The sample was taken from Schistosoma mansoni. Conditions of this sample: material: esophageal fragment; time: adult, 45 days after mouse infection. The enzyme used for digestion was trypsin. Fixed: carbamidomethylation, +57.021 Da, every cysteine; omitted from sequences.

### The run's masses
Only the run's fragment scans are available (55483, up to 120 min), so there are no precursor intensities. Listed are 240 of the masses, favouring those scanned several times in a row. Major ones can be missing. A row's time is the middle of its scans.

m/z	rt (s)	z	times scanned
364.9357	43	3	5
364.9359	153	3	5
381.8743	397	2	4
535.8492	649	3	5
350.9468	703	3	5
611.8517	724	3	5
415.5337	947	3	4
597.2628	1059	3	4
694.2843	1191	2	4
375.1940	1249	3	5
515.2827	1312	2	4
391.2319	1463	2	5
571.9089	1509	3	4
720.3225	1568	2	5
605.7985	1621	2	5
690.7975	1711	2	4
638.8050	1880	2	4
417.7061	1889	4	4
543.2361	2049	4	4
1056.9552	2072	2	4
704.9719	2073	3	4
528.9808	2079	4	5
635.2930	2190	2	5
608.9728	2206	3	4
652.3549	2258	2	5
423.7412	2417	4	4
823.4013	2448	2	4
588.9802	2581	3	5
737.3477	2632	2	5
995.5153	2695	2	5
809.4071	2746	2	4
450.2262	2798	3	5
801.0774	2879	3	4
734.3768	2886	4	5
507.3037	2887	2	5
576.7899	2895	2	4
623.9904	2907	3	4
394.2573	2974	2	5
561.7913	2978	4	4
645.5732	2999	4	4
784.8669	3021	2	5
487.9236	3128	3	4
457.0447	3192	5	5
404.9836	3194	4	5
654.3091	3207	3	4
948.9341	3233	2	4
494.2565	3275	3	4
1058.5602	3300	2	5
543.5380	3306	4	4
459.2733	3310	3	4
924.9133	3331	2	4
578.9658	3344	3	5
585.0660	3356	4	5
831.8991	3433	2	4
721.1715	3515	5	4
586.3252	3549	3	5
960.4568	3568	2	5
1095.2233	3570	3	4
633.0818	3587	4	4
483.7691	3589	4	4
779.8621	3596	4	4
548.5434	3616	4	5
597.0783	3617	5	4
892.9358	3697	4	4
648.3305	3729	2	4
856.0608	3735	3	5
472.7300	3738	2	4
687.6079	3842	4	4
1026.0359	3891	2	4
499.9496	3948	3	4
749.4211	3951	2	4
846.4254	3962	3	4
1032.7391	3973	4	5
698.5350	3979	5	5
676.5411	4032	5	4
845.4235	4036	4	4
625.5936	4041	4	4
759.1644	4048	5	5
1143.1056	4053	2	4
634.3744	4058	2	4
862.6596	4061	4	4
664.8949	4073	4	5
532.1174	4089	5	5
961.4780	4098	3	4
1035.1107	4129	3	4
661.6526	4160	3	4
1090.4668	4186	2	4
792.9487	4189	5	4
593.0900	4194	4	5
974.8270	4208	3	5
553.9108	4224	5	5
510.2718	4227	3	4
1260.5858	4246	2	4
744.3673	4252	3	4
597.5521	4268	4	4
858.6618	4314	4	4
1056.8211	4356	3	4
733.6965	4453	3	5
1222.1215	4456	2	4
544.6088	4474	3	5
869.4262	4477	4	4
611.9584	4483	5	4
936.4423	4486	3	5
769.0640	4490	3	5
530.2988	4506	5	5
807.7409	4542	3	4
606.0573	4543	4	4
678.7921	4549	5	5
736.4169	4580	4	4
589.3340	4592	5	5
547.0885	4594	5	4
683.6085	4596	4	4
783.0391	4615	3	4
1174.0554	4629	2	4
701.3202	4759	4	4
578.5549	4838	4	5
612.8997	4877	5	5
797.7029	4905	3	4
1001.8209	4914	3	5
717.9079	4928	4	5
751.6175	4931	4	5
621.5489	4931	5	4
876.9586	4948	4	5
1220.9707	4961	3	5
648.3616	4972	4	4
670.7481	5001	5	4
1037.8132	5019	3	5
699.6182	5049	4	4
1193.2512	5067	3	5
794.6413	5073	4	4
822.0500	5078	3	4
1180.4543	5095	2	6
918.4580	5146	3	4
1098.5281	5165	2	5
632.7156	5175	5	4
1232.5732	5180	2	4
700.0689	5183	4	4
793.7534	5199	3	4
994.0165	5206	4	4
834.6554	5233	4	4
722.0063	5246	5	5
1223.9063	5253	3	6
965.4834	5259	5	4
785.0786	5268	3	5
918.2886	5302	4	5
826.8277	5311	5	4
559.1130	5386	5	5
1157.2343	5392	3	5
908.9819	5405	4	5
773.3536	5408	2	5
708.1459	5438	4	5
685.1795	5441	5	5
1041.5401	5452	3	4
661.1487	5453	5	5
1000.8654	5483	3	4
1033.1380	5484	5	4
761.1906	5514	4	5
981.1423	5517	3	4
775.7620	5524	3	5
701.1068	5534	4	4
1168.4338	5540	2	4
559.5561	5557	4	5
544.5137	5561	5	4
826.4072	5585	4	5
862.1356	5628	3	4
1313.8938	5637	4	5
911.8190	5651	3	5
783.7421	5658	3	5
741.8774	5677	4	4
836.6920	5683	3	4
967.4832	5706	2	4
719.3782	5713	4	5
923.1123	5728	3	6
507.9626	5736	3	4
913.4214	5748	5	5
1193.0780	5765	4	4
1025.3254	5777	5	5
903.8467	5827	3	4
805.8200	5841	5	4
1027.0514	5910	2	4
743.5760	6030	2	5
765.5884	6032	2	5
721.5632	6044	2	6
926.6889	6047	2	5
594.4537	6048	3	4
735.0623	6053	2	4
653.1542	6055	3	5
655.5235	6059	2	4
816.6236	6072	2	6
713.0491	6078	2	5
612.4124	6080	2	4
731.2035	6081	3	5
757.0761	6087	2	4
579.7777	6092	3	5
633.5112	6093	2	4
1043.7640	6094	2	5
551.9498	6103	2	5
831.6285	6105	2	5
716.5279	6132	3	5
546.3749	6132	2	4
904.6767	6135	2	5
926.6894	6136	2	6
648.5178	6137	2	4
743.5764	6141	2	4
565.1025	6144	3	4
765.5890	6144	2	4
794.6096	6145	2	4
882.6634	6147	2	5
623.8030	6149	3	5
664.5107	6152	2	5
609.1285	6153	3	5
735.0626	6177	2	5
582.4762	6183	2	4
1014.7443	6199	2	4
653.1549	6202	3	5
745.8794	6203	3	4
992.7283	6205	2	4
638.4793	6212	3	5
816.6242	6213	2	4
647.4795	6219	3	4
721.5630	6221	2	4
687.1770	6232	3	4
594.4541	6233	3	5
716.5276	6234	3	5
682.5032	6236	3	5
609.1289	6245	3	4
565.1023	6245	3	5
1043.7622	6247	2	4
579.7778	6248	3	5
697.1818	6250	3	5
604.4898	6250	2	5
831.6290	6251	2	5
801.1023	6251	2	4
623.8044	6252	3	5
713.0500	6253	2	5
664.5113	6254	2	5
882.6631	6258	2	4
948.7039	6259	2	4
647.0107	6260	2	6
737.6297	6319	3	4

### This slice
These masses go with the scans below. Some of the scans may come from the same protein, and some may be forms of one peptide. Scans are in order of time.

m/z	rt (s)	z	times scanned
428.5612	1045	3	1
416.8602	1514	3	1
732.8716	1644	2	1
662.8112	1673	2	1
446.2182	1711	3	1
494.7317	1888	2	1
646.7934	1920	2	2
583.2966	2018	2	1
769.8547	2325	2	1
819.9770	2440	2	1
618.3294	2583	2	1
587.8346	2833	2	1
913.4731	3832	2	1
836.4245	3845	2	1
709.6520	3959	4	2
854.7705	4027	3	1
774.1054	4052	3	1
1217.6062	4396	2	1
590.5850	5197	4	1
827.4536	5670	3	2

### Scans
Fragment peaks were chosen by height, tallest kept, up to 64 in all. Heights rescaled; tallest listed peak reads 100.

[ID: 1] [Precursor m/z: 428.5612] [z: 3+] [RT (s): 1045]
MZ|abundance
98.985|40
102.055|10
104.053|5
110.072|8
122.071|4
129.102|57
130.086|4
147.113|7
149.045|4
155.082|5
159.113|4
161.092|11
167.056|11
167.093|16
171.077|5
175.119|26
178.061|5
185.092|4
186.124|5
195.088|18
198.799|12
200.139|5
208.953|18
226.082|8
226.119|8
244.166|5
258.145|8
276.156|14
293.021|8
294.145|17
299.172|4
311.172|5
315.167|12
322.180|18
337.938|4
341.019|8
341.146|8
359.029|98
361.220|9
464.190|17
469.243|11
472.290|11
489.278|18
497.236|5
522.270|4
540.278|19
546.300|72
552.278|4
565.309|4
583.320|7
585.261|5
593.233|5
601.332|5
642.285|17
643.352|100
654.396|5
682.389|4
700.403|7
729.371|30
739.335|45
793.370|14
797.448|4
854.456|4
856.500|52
Peak labels: {"y1 +R": 175.12, "y3 +SV": 361.22, "y4 +Q": 489.28, "y5 +G": 546.30, "y6 +P": 643.35, "y6(2+)": 322.18, "b2 +AK": 200.14, "b3 +D": 315.17, "b5 +PG": 469.24, "b6 +A": 540.28, "y9-H2O": 854.46, "b5-H2O(2+)": 226.12, "b6-H2O": 522.27, "b11-NH3(2+)": 497.24, "DPGA internal": 341.15}
Best hit: AKDPGATPGQSVR - 99%
From: Splicing factor 3b, subunit 1-related (A0A3Q0KNI0)

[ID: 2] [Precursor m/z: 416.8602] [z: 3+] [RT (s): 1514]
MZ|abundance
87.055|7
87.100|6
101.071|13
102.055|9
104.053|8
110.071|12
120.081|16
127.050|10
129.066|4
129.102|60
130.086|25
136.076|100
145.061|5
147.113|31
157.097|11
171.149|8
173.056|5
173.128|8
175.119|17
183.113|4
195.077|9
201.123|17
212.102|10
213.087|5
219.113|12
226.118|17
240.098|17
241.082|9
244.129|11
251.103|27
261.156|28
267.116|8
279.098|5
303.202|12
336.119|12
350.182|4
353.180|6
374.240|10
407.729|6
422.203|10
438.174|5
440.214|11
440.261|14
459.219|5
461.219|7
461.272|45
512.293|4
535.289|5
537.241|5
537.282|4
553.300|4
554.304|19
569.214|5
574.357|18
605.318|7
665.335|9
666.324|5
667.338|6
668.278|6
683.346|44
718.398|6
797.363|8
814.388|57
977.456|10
Peak labels: {"y1 +K": 147.11, "y3 +GV": 303.20, "y4 +H": 440.26, "y5 +N": 554.30, "y6 +E": 683.35, "y7 +M": 814.39, "y8 +Y": 977.46, "b2 +VG": 157.10, "y1-NH3": 130.09, "y5-NH3": 537.28, "y6-H2O": 665.34, "y6-NH3": 666.32, "y7-NH3": 797.36, "a2": 129.10, "a3": 244.13, "GD-CO internal": 145.06, "GD internal": 173.06, "DY-CO internal": 251.10, "DY internal": 279.10, "GDY internal": 336.12, "ENHG internal": 438.17, "immonium N": 87.06, "immonium E": 102.06, "immonium M": 104.05, "immonium H": 110.07, "immonium Y": 136.08}
Best hit: VGDYMENHGVK - 99%
From: thioredoxin-disulfide reductase (NADPH) (A0A3Q0KFL1)

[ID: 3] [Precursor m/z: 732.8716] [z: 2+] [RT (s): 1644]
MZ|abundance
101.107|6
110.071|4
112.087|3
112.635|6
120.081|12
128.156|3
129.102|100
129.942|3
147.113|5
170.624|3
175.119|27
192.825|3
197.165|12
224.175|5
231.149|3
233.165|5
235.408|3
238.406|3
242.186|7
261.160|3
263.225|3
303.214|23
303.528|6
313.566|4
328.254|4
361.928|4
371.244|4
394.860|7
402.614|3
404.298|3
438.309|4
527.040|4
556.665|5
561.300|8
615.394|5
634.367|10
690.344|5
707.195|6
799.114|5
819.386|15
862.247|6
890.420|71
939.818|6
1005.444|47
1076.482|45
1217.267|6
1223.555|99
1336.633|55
Peak labels: {"y1 +R": 175.12, "y2 +K": 303.21, "y4 +EE": 561.30, "y5 +E": 690.34, "y6 +E": 819.39, "y7 +A": 890.42, "y8 +D": 1005.44, "y9 +A": 1076.48, "y10 +F": 1223.56, "y11 +L": 1336.63, "b2 +KL": 242.19, "b2-H2O": 224.18, "b3-H2O": 371.24, "a1": 101.11, "LF-CO internal": 233.17, "LF internal": 261.16, "immonium R-NH3": 112.09, "immonium F": 120.08}
Best hit: KLFADAEEEEKR - 99%
From: Vesicle-fusing ATPase (G4VMW9)

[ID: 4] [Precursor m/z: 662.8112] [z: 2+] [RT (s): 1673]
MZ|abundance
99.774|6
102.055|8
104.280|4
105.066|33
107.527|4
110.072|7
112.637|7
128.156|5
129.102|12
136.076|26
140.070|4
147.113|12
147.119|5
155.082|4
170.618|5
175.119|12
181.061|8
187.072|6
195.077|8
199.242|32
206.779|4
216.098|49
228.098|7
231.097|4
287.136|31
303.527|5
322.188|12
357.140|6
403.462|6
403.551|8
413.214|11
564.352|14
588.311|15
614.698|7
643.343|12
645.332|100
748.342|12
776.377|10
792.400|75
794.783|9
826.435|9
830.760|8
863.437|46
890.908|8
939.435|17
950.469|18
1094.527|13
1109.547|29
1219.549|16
Peak labels: {"y1 +R": 175.12, "y6": 588.31, "y7 +G": 645.33, "y8 +F": 792.40, "y9 +A": 863.44, "y10 +S": 950.47, "y12 +GS": 1094.53, "b2 +ET": 231.10, "y4-NH3": 413.21, "b4-H2O": 357.14, "a1": 102.06, "GGT internal": 216.10}
Best hit: ETGSSAFGGTPSAR - 99%
From: Splicing factor 3b, subunit 1-related (A0A3Q0KNI0)

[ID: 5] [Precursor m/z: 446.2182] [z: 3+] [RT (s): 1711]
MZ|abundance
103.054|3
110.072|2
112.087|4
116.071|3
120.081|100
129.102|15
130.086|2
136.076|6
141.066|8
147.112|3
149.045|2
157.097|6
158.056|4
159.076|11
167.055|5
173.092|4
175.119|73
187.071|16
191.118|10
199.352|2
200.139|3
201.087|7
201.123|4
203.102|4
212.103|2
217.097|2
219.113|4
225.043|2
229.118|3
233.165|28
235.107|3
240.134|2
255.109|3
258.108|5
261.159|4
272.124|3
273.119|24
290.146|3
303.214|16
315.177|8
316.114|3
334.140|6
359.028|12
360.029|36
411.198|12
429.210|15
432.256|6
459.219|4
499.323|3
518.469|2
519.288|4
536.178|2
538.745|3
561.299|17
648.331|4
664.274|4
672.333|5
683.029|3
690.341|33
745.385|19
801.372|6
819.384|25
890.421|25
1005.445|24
Compared with scan 3, the neutral mass is about 128.10 Da lighter. Shared peaks include scan 3's y1, y2, y4, y5, y6, y7 and y8.
Peak labels: {"y1 +R": 175.12, "y2 +K": 303.21, "y3 +E": 432.26, "y4 +E": 561.30, "y5 +E": 690.34, "y6 +E": 819.38, "y7 +A": 890.42, "y8 +D": 1005.45, "y9(2+) +A": 538.75, "b2 +LF": 261.16, "y5-H2O": 672.33, "y6-H2O": 801.37, "b4-H2O": 429.21, "a2": 233.17, "AD-CO internal": 159.08, "AE-CO internal": 173.09, "AD internal": 187.07, "FA-CO internal": 191.12, "AE internal": 201.09, "FA internal": 219.11, "ADA internal": 258.11, "DAE internal": 316.11, "FAD internal": 334.14, "immonium R-NH3": 112.09, "immonium F": 120.08}
Best hit: LFADAEEEEKR - 99%
From: Vesicle-fusing ATPase (G4VMW9)

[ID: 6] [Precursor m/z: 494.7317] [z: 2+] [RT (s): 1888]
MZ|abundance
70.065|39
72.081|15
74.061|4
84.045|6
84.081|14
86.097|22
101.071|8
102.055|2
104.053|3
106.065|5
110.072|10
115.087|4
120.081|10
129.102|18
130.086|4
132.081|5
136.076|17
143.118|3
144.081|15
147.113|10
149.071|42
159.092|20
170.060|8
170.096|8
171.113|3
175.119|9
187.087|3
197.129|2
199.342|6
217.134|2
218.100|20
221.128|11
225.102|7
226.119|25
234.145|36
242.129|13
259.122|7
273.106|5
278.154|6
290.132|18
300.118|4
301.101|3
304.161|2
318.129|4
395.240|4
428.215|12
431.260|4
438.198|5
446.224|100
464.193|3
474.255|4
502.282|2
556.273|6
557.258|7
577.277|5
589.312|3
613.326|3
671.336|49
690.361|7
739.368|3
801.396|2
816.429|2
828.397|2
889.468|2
Peak labels: {"y1 +K": 147.11, "y2 +S": 234.15, "y4 +PD": 446.22, "y6 +PQ": 671.34, "b2 +WM": 318.13, "y1-H2O": 129.10, "y1-NH3": 130.09, "y4-H2O": 428.22, "y5-H2O": 556.27, "y5-NH3": 557.26, "b2-H2O": 300.12, "a2": 290.13, "PQ internal": 226.12, "PQPD internal": 438.20, "immonium P": 70.07, "immonium Q-NH3": 84.05, "immonium K-NH3": 84.08, "immonium Q": 101.07, "immonium M": 104.05, "immonium W": 159.09}
Best hit: WMPQPDSK - 99%
From: Vesicle-fusing ATPase (G4VMW9)

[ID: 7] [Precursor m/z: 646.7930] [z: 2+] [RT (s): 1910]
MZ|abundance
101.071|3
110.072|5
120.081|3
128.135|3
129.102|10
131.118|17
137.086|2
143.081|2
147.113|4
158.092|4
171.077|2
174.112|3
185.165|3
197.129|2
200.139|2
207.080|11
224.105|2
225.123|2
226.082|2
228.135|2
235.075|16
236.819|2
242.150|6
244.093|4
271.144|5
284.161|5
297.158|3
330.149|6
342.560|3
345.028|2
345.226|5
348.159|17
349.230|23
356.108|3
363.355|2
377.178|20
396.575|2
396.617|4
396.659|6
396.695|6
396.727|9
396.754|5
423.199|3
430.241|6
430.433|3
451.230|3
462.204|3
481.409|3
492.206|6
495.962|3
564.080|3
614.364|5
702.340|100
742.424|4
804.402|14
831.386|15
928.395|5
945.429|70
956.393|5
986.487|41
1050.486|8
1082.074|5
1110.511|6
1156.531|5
Peak labels: {"y3 +SDR": 377.18, "y4 +D": 492.21, "y6 +PL": 702.34, "y7 +E": 831.39, "y8 +N": 945.43, "b2 +M(+15.99)S": 235.08, "b3 +I": 348.16, "b4 +N": 462.20, "y1-NH3": 158.09, "y8-NH3": 928.40, "b2-CH4SO": 171.08, "b3-CH4SO": 284.16, "b3-H2O": 330.15, "a2": 207.08, "IN-CO internal": 200.14, "NE-H2O internal": 226.08, "IN internal": 228.14, "NE internal": 244.09}
Best hit: M(+15.99)SINEPLDSDR - 99%
From: Vesicle-fusing ATPase (G4VMW9)

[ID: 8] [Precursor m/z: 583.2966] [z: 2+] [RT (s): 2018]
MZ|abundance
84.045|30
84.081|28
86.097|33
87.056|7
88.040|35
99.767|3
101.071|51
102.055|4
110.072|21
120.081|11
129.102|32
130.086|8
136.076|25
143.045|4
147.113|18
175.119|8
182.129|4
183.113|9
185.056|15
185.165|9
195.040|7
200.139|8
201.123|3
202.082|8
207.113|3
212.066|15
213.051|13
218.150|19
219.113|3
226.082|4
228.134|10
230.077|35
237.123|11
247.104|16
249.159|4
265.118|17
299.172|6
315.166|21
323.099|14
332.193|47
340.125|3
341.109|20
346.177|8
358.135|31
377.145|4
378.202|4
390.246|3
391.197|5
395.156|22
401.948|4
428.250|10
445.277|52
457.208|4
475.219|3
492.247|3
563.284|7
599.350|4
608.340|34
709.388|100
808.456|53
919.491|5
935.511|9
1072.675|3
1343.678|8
Peak labels: {"y1 +K": 147.11, "y2 +A": 218.15, "y3 +N": 332.19, "y4 +L": 445.28, "y5 +Y": 608.34, "y6 +T": 709.39, "y7 +V": 808.46, "b2 +DN": 230.08, "b3 +Q": 358.14, "b4 +V": 457.21, "y1-H2O": 129.10, "y1-NH3": 130.09, "y2-H2O": 200.14, "y2-NH3": 201.12, "y3-NH3": 315.17, "y4-NH3": 428.25, "y8-NH3": 919.49, "b2-H2O": 212.07, "b2-NH3": 213.05, "b3-H2O": 340.13, "b3-NH3": 341.11, "a1": 88.04, "a2": 202.08, "QV internal": 228.13, "TY-CO internal": 237.12, "TY internal": 265.12, "LNA internal": 299.17, "TYL internal": 378.20, "YLN internal": 391.20, "QVTY internal": 492.25, "immonium Q-NH3": 84.05, "immonium K-NH3": 84.08, "immonium L/I": 86.10, "immonium N": 87.06, "immonium Q": 101.07, "immonium Y": 136.08}
Best hit: DNQVTYLNAK - 99%
From: thioredoxin-disulfide reductase (NADPH) (A0A3Q0KFL1)

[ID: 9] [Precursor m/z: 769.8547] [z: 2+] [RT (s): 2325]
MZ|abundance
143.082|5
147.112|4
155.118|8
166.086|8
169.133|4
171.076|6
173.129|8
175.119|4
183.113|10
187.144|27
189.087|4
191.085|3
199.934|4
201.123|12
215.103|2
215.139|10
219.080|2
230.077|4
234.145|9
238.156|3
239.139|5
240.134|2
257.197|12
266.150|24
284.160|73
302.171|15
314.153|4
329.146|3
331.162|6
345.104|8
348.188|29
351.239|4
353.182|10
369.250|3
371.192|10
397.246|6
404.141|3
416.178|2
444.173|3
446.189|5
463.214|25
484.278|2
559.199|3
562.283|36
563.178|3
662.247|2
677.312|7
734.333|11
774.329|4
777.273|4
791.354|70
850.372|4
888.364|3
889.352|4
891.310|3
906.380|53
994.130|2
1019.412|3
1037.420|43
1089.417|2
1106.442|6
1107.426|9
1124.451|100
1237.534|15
Peak labels: {"y1 +K": 147.11, "y2 +S": 234.15, "y3 +N": 348.19, "y4 +D": 463.21, "y5 +V": 562.28, "y6 +D": 677.31, "y7 +G": 734.33, "y8 +G": 791.35, "y9 +D": 906.38, "y10 +M": 1037.42, "y11 +S": 1124.45, "y12 +L": 1237.53, "b2 +LS": 201.12, "b3 +T": 302.17, "y3-NH3": 331.16, "y4-NH3": 446.19, "y8-NH3": 774.33, "y9-H2O": 888.36, "y9-NH3": 889.35, "y10-H2O": 1019.41, "y11-H2O": 1106.44, "y11-NH3": 1107.43, "b2-H2O": 183.11, "b3-H2O": 284.16, "b4-H2O": 397.25, "b5-H2O": 484.28, "a2": 173.13, "ST-H2O internal": 171.08, "TL-CO internal": 187.14, "ST internal": 189.09, "SM-CO internal": 191.09, "DV internal": 215.10, "TL internal": 215.14, "SM internal": 219.08, "DN internal": 230.08, "VDN internal": 329.15, "DGGD internal": 345.10, "VDNS internal": 416.18, "DVDN internal": 444.17}
Best hit: LSTLSMDGGDVDNSK - 99%
From: Vesicle-fusing ATPase (G4VMW9)

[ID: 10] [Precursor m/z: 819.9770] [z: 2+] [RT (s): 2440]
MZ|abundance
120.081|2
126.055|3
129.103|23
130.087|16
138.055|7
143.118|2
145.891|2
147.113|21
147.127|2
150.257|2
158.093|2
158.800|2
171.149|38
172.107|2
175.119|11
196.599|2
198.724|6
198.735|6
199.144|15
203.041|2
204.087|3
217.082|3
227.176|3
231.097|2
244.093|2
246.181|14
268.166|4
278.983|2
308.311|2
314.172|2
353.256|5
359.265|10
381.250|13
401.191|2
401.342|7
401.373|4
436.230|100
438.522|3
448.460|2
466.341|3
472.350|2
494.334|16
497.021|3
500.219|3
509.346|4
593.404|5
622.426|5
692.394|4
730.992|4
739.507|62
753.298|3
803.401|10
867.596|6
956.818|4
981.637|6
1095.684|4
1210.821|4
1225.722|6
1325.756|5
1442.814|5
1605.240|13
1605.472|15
Peak labels: {"y1 +K": 147.11, "y2 +V": 246.18, "y3 +L": 359.27, "y4 +L": 472.35, "y7 +PGL": 739.51, "y8 +K": 867.60, "y9 +N": 981.64, "y10 +N": 1095.68, "b2 +VV": 199.14, "b3 +D": 314.17, "y1-H2O": 129.10, "y1-NH3": 130.09, "a2": 171.15, "PGL internal": 268.17, "PGLL internal": 381.25, "PGLLL internal": 494.33, "PGLLLV internal": 593.40}
Best hit: VVDTENNKPGLLLVK - 99%
From: thioredoxin-disulfide reductase (NADPH) (A0A3Q0KFL1)

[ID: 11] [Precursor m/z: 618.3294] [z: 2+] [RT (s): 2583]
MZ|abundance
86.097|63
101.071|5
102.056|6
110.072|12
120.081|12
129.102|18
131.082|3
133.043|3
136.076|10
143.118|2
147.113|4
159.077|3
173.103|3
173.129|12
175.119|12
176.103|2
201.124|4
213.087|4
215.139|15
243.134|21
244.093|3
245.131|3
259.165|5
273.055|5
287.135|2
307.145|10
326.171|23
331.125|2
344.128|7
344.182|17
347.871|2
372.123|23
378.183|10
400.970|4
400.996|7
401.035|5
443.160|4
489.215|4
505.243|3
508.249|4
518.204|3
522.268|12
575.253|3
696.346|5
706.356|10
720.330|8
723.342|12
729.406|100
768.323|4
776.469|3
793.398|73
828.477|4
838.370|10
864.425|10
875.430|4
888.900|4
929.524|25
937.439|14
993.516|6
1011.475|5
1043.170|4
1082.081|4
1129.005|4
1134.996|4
Peak labels: {"y1 +R": 175.12, "y5": 696.35, "y6 +P": 793.40, "y8 +TV": 993.52, "b2 +IE": 243.13, "b3 +T": 344.18, "y6-CH4SO": 729.41, "y7-CH4SO": 828.48, "y7-NH3": 875.43, "y8-CH4SO": 929.52, "b3-H2O": 326.17, "a2": 215.14, "immonium L/I": 86.10, "immonium Q": 101.07, "immonium E": 102.06, "immonium F": 120.08}
Best hit: IETVPQM(+15.99)FVR - 95%
From: thioredoxin-disulfide reductase (NADPH) (A0A3Q0KFL1)

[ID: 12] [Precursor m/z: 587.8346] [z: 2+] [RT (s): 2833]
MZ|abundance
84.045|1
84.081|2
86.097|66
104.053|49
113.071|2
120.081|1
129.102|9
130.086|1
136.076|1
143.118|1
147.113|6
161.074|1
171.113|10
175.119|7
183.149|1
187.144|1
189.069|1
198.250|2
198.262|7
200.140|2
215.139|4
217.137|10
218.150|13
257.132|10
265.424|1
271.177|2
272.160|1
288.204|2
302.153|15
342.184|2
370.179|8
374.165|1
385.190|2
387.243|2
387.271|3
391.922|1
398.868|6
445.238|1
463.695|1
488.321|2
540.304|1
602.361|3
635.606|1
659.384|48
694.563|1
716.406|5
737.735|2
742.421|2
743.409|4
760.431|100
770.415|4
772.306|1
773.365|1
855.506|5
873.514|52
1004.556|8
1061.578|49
Peak labels: {"y1 +R": 175.12, "y2 +I": 288.20, "y3 +V": 387.27, "y4 +T": 488.32, "y5 +N": 602.36, "y6 +G": 659.38, "y7 +T": 760.43, "y8 +L": 873.51, "y9 +M": 1004.56, "y10 +G": 1061.58, "b2 +IG": 171.11, "b3 +M": 302.15, "y2-NH3": 271.18, "y7-H2O": 742.42, "y7-NH3": 743.41, "y8-H2O": 855.51, "a2": 143.12, "GM-CO internal": 161.07, "LT-CO internal": 187.14, "GM internal": 189.07, "LT internal": 215.14, "LTG internal": 272.16, "TGNT internal": 374.17, "immonium L/I": 86.10, "immonium M": 104.05}
Best hit: IGMLTGNTVIR - 99%
From: Vesicle-fusing ATPase (G4VMW9)

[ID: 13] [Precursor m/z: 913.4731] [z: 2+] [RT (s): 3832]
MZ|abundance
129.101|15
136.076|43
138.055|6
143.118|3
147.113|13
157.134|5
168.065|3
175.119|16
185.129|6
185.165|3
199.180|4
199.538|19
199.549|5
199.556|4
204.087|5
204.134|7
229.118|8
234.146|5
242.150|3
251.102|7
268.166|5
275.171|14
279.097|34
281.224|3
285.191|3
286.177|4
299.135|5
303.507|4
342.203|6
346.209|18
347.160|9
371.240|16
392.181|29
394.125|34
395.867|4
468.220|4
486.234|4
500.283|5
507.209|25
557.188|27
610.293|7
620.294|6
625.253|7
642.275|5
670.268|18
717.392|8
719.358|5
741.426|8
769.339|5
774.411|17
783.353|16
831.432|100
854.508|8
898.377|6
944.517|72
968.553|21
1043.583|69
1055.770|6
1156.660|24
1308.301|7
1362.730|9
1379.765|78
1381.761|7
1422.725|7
Peak labels: {"y1 +K": 147.11, "y2 +G": 204.13, "y3 +A": 275.17, "y4 +A": 346.21, "y9": 717.39, "y10 +G": 774.41, "y11 +G": 831.43, "y12 +I": 944.52, "y13 +V": 1043.58, "y14 +I": 1156.66, "b2 +YD": 279.10, "b4 +YD": 557.19, "b5 +L": 670.27, "b6 +I": 783.35, "y1-H2O": 129.10, "a2": 251.10, "a5": 642.28, "LA-CO internal": 157.13, "LA internal": 185.13, "DL internal": 229.12, "GLA internal": 242.15, "DLI internal": 342.20, "YDL internal": 392.18, "DYD internal": 394.13, "DYDL internal": 507.21, "immonium Y": 136.08}
Best hit: YDYDLIVIGGGSGGLAAGK - 98%
From: thioredoxin-disulfide reductase (NADPH) (A0A3Q0KFL1)

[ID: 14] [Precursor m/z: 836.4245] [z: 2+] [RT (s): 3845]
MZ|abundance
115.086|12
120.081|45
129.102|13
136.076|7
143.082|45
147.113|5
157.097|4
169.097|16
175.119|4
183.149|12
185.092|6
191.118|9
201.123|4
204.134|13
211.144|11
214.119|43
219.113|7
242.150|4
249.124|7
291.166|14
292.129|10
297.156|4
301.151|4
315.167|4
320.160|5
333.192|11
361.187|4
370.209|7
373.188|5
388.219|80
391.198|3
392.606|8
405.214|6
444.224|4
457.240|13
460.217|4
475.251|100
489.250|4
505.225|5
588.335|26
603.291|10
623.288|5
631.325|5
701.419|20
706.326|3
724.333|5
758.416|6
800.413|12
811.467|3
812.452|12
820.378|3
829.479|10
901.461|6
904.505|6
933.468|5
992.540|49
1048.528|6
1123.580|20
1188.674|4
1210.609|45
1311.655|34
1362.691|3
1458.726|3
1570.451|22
Peak labels: {"y1 +K": 147.11, "y2 +G": 204.13, "y3 +S": 291.17, "y4 +P": 388.22, "y5 +S": 475.25, "y6 +I": 588.34, "y7 +L": 701.42, "y8 +Q": 829.48, "y9 +Y": 992.54, "y10 +M": 1123.58, "y11 +S": 1210.61, "y12 +T": 1311.66, "y13 +F": 1458.73, "b2 +AA": 143.08, "b3 +A": 214.12, "b4 +F": 361.19, "y1-H2O": 129.10, "y4-H2O": 370.21, "y5-H2O": 457.24, "y8-H2O": 811.47, "y8-NH3": 812.45, "b5-H2O": 444.22, "a2": 115.09, "a4": 333.19, "SP-CO internal": 157.10, "SP internal": 185.09, "AF-CO internal": 191.12, "IS internal": 201.12, "AF internal": 219.11, "QL internal": 242.15, "FT internal": 249.12, "YQ internal": 292.13, "AFT internal": 320.16, "AAFT internal": 391.20, "YQL internal": 405.21, "immonium F": 120.08, "immonium Y": 136.08}
Best hit: AAAFTSMYQLISPSGK - 99%
From: Vesicle-fusing ATPase (G4VMW9)

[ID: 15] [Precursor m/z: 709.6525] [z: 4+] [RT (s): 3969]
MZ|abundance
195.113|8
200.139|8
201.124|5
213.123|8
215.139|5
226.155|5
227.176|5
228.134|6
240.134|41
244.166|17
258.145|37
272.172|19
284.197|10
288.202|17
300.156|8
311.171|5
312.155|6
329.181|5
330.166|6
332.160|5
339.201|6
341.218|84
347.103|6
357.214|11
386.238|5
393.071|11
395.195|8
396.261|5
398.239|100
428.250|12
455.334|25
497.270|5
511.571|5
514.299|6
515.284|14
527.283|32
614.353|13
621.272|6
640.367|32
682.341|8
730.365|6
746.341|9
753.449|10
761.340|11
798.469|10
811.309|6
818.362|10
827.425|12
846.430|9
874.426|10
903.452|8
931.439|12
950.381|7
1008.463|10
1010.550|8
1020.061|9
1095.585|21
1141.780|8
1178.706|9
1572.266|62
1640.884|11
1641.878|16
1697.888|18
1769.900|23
Peak labels: {"y2 +PK": 244.17, "y3 +P": 341.22, "y4 +G": 398.24, "y5 +E": 527.28, "y6 +L": 640.37, "y7 +L": 753.45, "b3 +LAV": 284.20, "b8": 798.47, "b10 +PD": 1010.55, "y2-H2O": 226.16, "b10-NH3(2+)": 497.27, "AVS-H2O internal": 240.13, "AVS internal": 258.15, "LEG internal": 300.16, "PDV internal": 312.16, "AVSA internal": 329.18, "VET internal": 330.17, "VKE-H2O internal": 339.20, "VKE internal": 357.21, "SAVK internal": 386.24, "AVKE internal": 428.25}
Best hit: LAVSAVKEPDVETYRPLTLLLEGPPK - 90%
From: Vesicle-fusing ATPase (G4VMW9)

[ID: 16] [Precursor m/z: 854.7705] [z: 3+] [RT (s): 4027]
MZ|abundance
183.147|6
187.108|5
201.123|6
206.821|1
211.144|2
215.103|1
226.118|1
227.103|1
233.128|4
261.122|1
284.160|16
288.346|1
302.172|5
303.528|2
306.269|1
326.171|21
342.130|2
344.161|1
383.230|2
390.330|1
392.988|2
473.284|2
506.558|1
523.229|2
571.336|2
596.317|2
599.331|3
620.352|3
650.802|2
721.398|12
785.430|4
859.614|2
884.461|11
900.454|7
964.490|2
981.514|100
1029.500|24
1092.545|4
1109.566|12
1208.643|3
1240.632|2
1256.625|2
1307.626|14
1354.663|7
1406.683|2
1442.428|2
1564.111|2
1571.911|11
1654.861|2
Peak labels: {"y4": 473.28, "y5 +F": 620.35, "y6 +T": 721.40, "y7 +Y": 884.46, "y8 +P": 981.51, "y9 +Q": 1109.57, "y10 +V": 1208.64, "b5": 599.33, "b7 +SV": 785.43, "b8 +D": 900.45, "b9 +E": 1029.50, "b12 +PLD": 1354.66, "y8-NH3": 964.49, "y9-NH3": 1092.55, "y10-NH3(2+)": 596.32, "a5": 571.34, "SV internal": 187.11, "IS internal": 201.12, "PL internal": 211.14, "VD internal": 215.10, "QP internal": 226.12, "EP internal": 227.10, "PY-CO internal": 233.13, "PY internal": 261.12, "PLD internal": 326.17, "DEP internal": 342.13}
Best hit: KWGNISVDEPLDVQPYTFNLAR - 99%
From: Vesicle-fusing ATPase (G4VMW9)

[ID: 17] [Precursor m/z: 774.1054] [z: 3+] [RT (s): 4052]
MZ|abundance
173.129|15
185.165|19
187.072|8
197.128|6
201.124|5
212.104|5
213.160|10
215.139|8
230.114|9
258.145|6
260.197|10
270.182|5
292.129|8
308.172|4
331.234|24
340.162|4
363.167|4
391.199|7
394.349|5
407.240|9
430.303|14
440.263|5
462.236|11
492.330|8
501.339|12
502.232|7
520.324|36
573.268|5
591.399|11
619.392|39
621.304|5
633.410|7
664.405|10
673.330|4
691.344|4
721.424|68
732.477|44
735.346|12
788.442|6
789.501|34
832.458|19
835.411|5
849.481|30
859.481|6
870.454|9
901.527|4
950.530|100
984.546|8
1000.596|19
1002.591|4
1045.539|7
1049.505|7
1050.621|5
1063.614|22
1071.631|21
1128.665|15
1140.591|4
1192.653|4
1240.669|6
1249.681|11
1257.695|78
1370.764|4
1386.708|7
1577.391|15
Peak labels: {"y2 +IK": 260.20, "y3 +A": 331.23, "y4 +V": 430.30, "y5 +A": 501.34, "y6 +Y": 664.41, "y7 +G": 721.42, "y8 +Q": 849.48, "y9 +T": 950.53, "y10 +I": 1063.61, "y11 +E": 1192.65, "y12 +G": 1249.68, "b2 +VL": 213.16, "b3 +G": 270.18, "b5 +LH": 520.32, "b6 +V": 619.39, "b7 +L": 732.48, "b8 +G": 789.50, "b10 +PN": 1000.60, "b11 +A": 1071.63, "b13 +GE": 1257.70, "y8-NH3": 832.46, "b13-NH3": 1240.67, "a2": 185.17, "a5": 492.33, "a6": 591.40, "GE internal": 187.07, "IT-H2O internal": 197.13, "PN internal": 212.10, "IT internal": 215.14, "TQ internal": 230.11, "GYA internal": 292.13, "GLH internal": 308.17, "GPNA internal": 340.16, "GYAV internal": 391.20, "GLHV internal": 407.24}
Best hit: VLGLHVLGPNAGEITQGYAVAIK - 99%
From: thioredoxin-disulfide reductase (NADPH) (A0A3Q0KFL1)

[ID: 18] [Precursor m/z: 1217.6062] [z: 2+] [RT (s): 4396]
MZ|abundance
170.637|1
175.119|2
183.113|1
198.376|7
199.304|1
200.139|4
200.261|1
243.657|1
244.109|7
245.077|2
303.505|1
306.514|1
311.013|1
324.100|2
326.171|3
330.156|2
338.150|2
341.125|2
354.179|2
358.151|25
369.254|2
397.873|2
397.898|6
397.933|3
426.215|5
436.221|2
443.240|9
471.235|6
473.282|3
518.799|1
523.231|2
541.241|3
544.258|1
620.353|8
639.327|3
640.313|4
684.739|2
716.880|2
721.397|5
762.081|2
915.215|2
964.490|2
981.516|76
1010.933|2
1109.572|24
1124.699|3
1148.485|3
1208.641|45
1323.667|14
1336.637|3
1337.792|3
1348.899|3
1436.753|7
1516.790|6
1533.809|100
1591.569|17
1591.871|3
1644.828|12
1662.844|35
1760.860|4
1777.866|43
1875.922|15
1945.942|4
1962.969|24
Relative to scan 16, the neutral mass is about 128.09 Da lighter. Shared peaks include scan 16's y4, y5, y6, y8, y9 and y10. Moved by the same mass: scan 16's b5 to 471.24 (b4 here).
Peak labels: {"y1 +R": 175.12, "y4 +NLA": 473.28, "y5 +F": 620.35, "y6 +T": 721.40, "y8 +PY": 981.52, "y9 +Q": 1109.57, "y10 +V": 1208.64, "y11 +D": 1323.67, "y12 +L": 1436.75, "y13 +P": 1533.81, "y14 +E": 1662.84, "y15 +D": 1777.87, "b2 +WG": 244.11, "b3 +N": 358.15, "b4 +I": 471.24, "y8-NH3": 964.49, "y13-NH3": 1516.79, "y14-H2O": 1644.83, "y15-NH3": 1760.86, "b3-NH3": 341.13, "b5-NH3": 541.24, "b6-H2O": 639.33, "b6-NH3": 640.31, "a3": 330.16, "a4": 443.24, "DE internal": 245.08, "PLD internal": 326.17}
Best hit: WGNISVDEPLDVQPYTFNLAR - 99%
From: Vesicle-fusing ATPase (G4VMW9)

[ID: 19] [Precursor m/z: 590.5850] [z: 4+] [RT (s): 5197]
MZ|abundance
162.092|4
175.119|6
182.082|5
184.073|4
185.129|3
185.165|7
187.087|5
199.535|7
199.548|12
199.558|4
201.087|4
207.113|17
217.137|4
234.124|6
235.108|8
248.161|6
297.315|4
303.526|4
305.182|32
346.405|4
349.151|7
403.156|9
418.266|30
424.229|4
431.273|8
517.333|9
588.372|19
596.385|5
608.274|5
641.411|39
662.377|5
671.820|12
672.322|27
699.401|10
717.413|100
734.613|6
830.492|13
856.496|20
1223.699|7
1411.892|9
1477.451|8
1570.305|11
Peak labels: {"y1 +R": 175.12, "y4 +KAG": 431.27, "y6 +PL": 641.41, "y8 +SQ": 856.50, "b2 +FS": 235.11, "b3 +N": 349.15, "a2": 207.11}
Best hit: FSNFIVQAIRDLVSQPLKAGR - 90%
From: Vesicle-fusing ATPase (G4VMW9)
Apparently also in the isolation window: RDRDQEQSVLDWIEAVLGTK, charge 4, m/z 590.31; its peaks: y2 248.16, y3 305.18, y4 418.27, y5 517.33, y6 588.37, y7 717.41

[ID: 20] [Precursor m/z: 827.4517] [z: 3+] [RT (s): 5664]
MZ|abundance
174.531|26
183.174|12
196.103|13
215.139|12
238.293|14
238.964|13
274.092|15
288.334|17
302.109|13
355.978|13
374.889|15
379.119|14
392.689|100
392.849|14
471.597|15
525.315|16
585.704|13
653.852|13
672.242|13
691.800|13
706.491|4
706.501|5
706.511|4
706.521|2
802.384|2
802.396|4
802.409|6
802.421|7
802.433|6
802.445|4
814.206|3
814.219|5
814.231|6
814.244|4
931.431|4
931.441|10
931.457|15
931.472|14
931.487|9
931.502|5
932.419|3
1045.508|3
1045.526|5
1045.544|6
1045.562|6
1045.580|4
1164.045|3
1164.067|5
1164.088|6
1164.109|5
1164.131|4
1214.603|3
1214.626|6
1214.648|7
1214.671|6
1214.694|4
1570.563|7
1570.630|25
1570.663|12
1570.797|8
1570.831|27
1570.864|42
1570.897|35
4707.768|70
Peak labels: {"y5": 525.32, "y7 +YN": 802.42, "y8 +E": 931.46, "y11 +GLI": 1214.65, "y14 +NIE": 1570.83}
Best hit: SPLSVVIVDNIEGLIEYNPVGPR - 60%
From: Vesicle-fusing ATPase (G4VMW9), if the peptide is right

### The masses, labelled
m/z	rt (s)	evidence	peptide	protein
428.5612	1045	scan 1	AKDPGATPGQSVR	Splicing factor 3b, subunit 1-related (A0A3Q0KNI0)
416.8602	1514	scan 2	VGDYMENHGVK	thioredoxin-disulfide reductase (NADPH) (A0A3Q0KFL1)
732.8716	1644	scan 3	KLFADAEEEEKR	Vesicle-fusing ATPase (G4VMW9)
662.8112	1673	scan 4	ETGSSAFGGTPSAR	Splicing factor 3b, subunit 1-related (A0A3Q0KNI0)
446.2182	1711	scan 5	LFADAEEEEKR	Vesicle-fusing ATPase (G4VMW9)
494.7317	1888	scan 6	WMPQPDSK	Vesicle-fusing ATPase (G4VMW9)
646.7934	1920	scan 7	M(+15.99)SINEPLDSDR	Vesicle-fusing ATPase (G4VMW9)
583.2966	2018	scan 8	DNQVTYLNAK	thioredoxin-disulfide reductase (NADPH) (A0A3Q0KFL1)
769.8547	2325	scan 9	LSTLSMDGGDVDNSK	Vesicle-fusing ATPase (G4VMW9)
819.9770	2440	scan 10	VVDTENNKPGLLLVK	thioredoxin-disulfide reductase (NADPH) (A0A3Q0KFL1)
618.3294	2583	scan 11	IETVPQM(+15.99)FVR	thioredoxin-disulfide reductase (NADPH) (A0A3Q0KFL1)
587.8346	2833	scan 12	IGMLTGNTVIR	Vesicle-fusing ATPase (G4VMW9)
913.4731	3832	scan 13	YDYDLIVIGGGSGGLAAGK	thioredoxin-disulfide reductase (NADPH) (A0A3Q0KFL1)
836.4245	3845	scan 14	AAAFTSMYQLISPSGK	Vesicle-fusing ATPase (G4VMW9)
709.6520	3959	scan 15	LAVSAVKEPDVETYRPLTLLLEGPPK	Vesicle-fusing ATPase (G4VMW9)
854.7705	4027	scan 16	KWGNISVDEPLDVQPYTFNLAR	Vesicle-fusing ATPase (G4VMW9)
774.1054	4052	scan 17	VLGLHVLGPNAGEITQGYAVAIK	thioredoxin-disulfide reductase (NADPH) (A0A3Q0KFL1)
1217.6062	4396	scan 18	WGNISVDEPLDVQPYTFNLAR	Vesicle-fusing ATPase (G4VMW9)
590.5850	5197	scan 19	FSNFIVQAIRDLVSQPLKAGR	Vesicle-fusing ATPase (G4VMW9)
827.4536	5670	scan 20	SPLSVVIVDNIEGLIEYNPVGPR (uncertain)	Vesicle-fusing ATPase (G4VMW9), if the peptide is right

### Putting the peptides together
- Scans 1 and 4: 2 peptides of Splicing factor 3b, subunit 1-related (A0A3Q0KNI0). These scans cover residues 154-166 and 181-194 of its 1290 residues.
- Scans 2, 8, 10, 11, 13 and 17: 6 peptides of thioredoxin-disulfide reductase (NADPH) (A0A3Q0KFL1). These scans cover residues 103-112, 140-158, 252-261, 366-376, 391-405 and 568-590 of its 630 residues.
- Scans 3, 5, 6, 7, 9, 12, 14, 15, 16, 18 and 19: 11 peptides of Vesicle-fusing ATPase (G4VMW9). These scans cover residues 65-86, 103-113, 149-182, 304-315, 447-462, 523-548 and 620-640 of its 743 residues. Scan 20 may belong here too.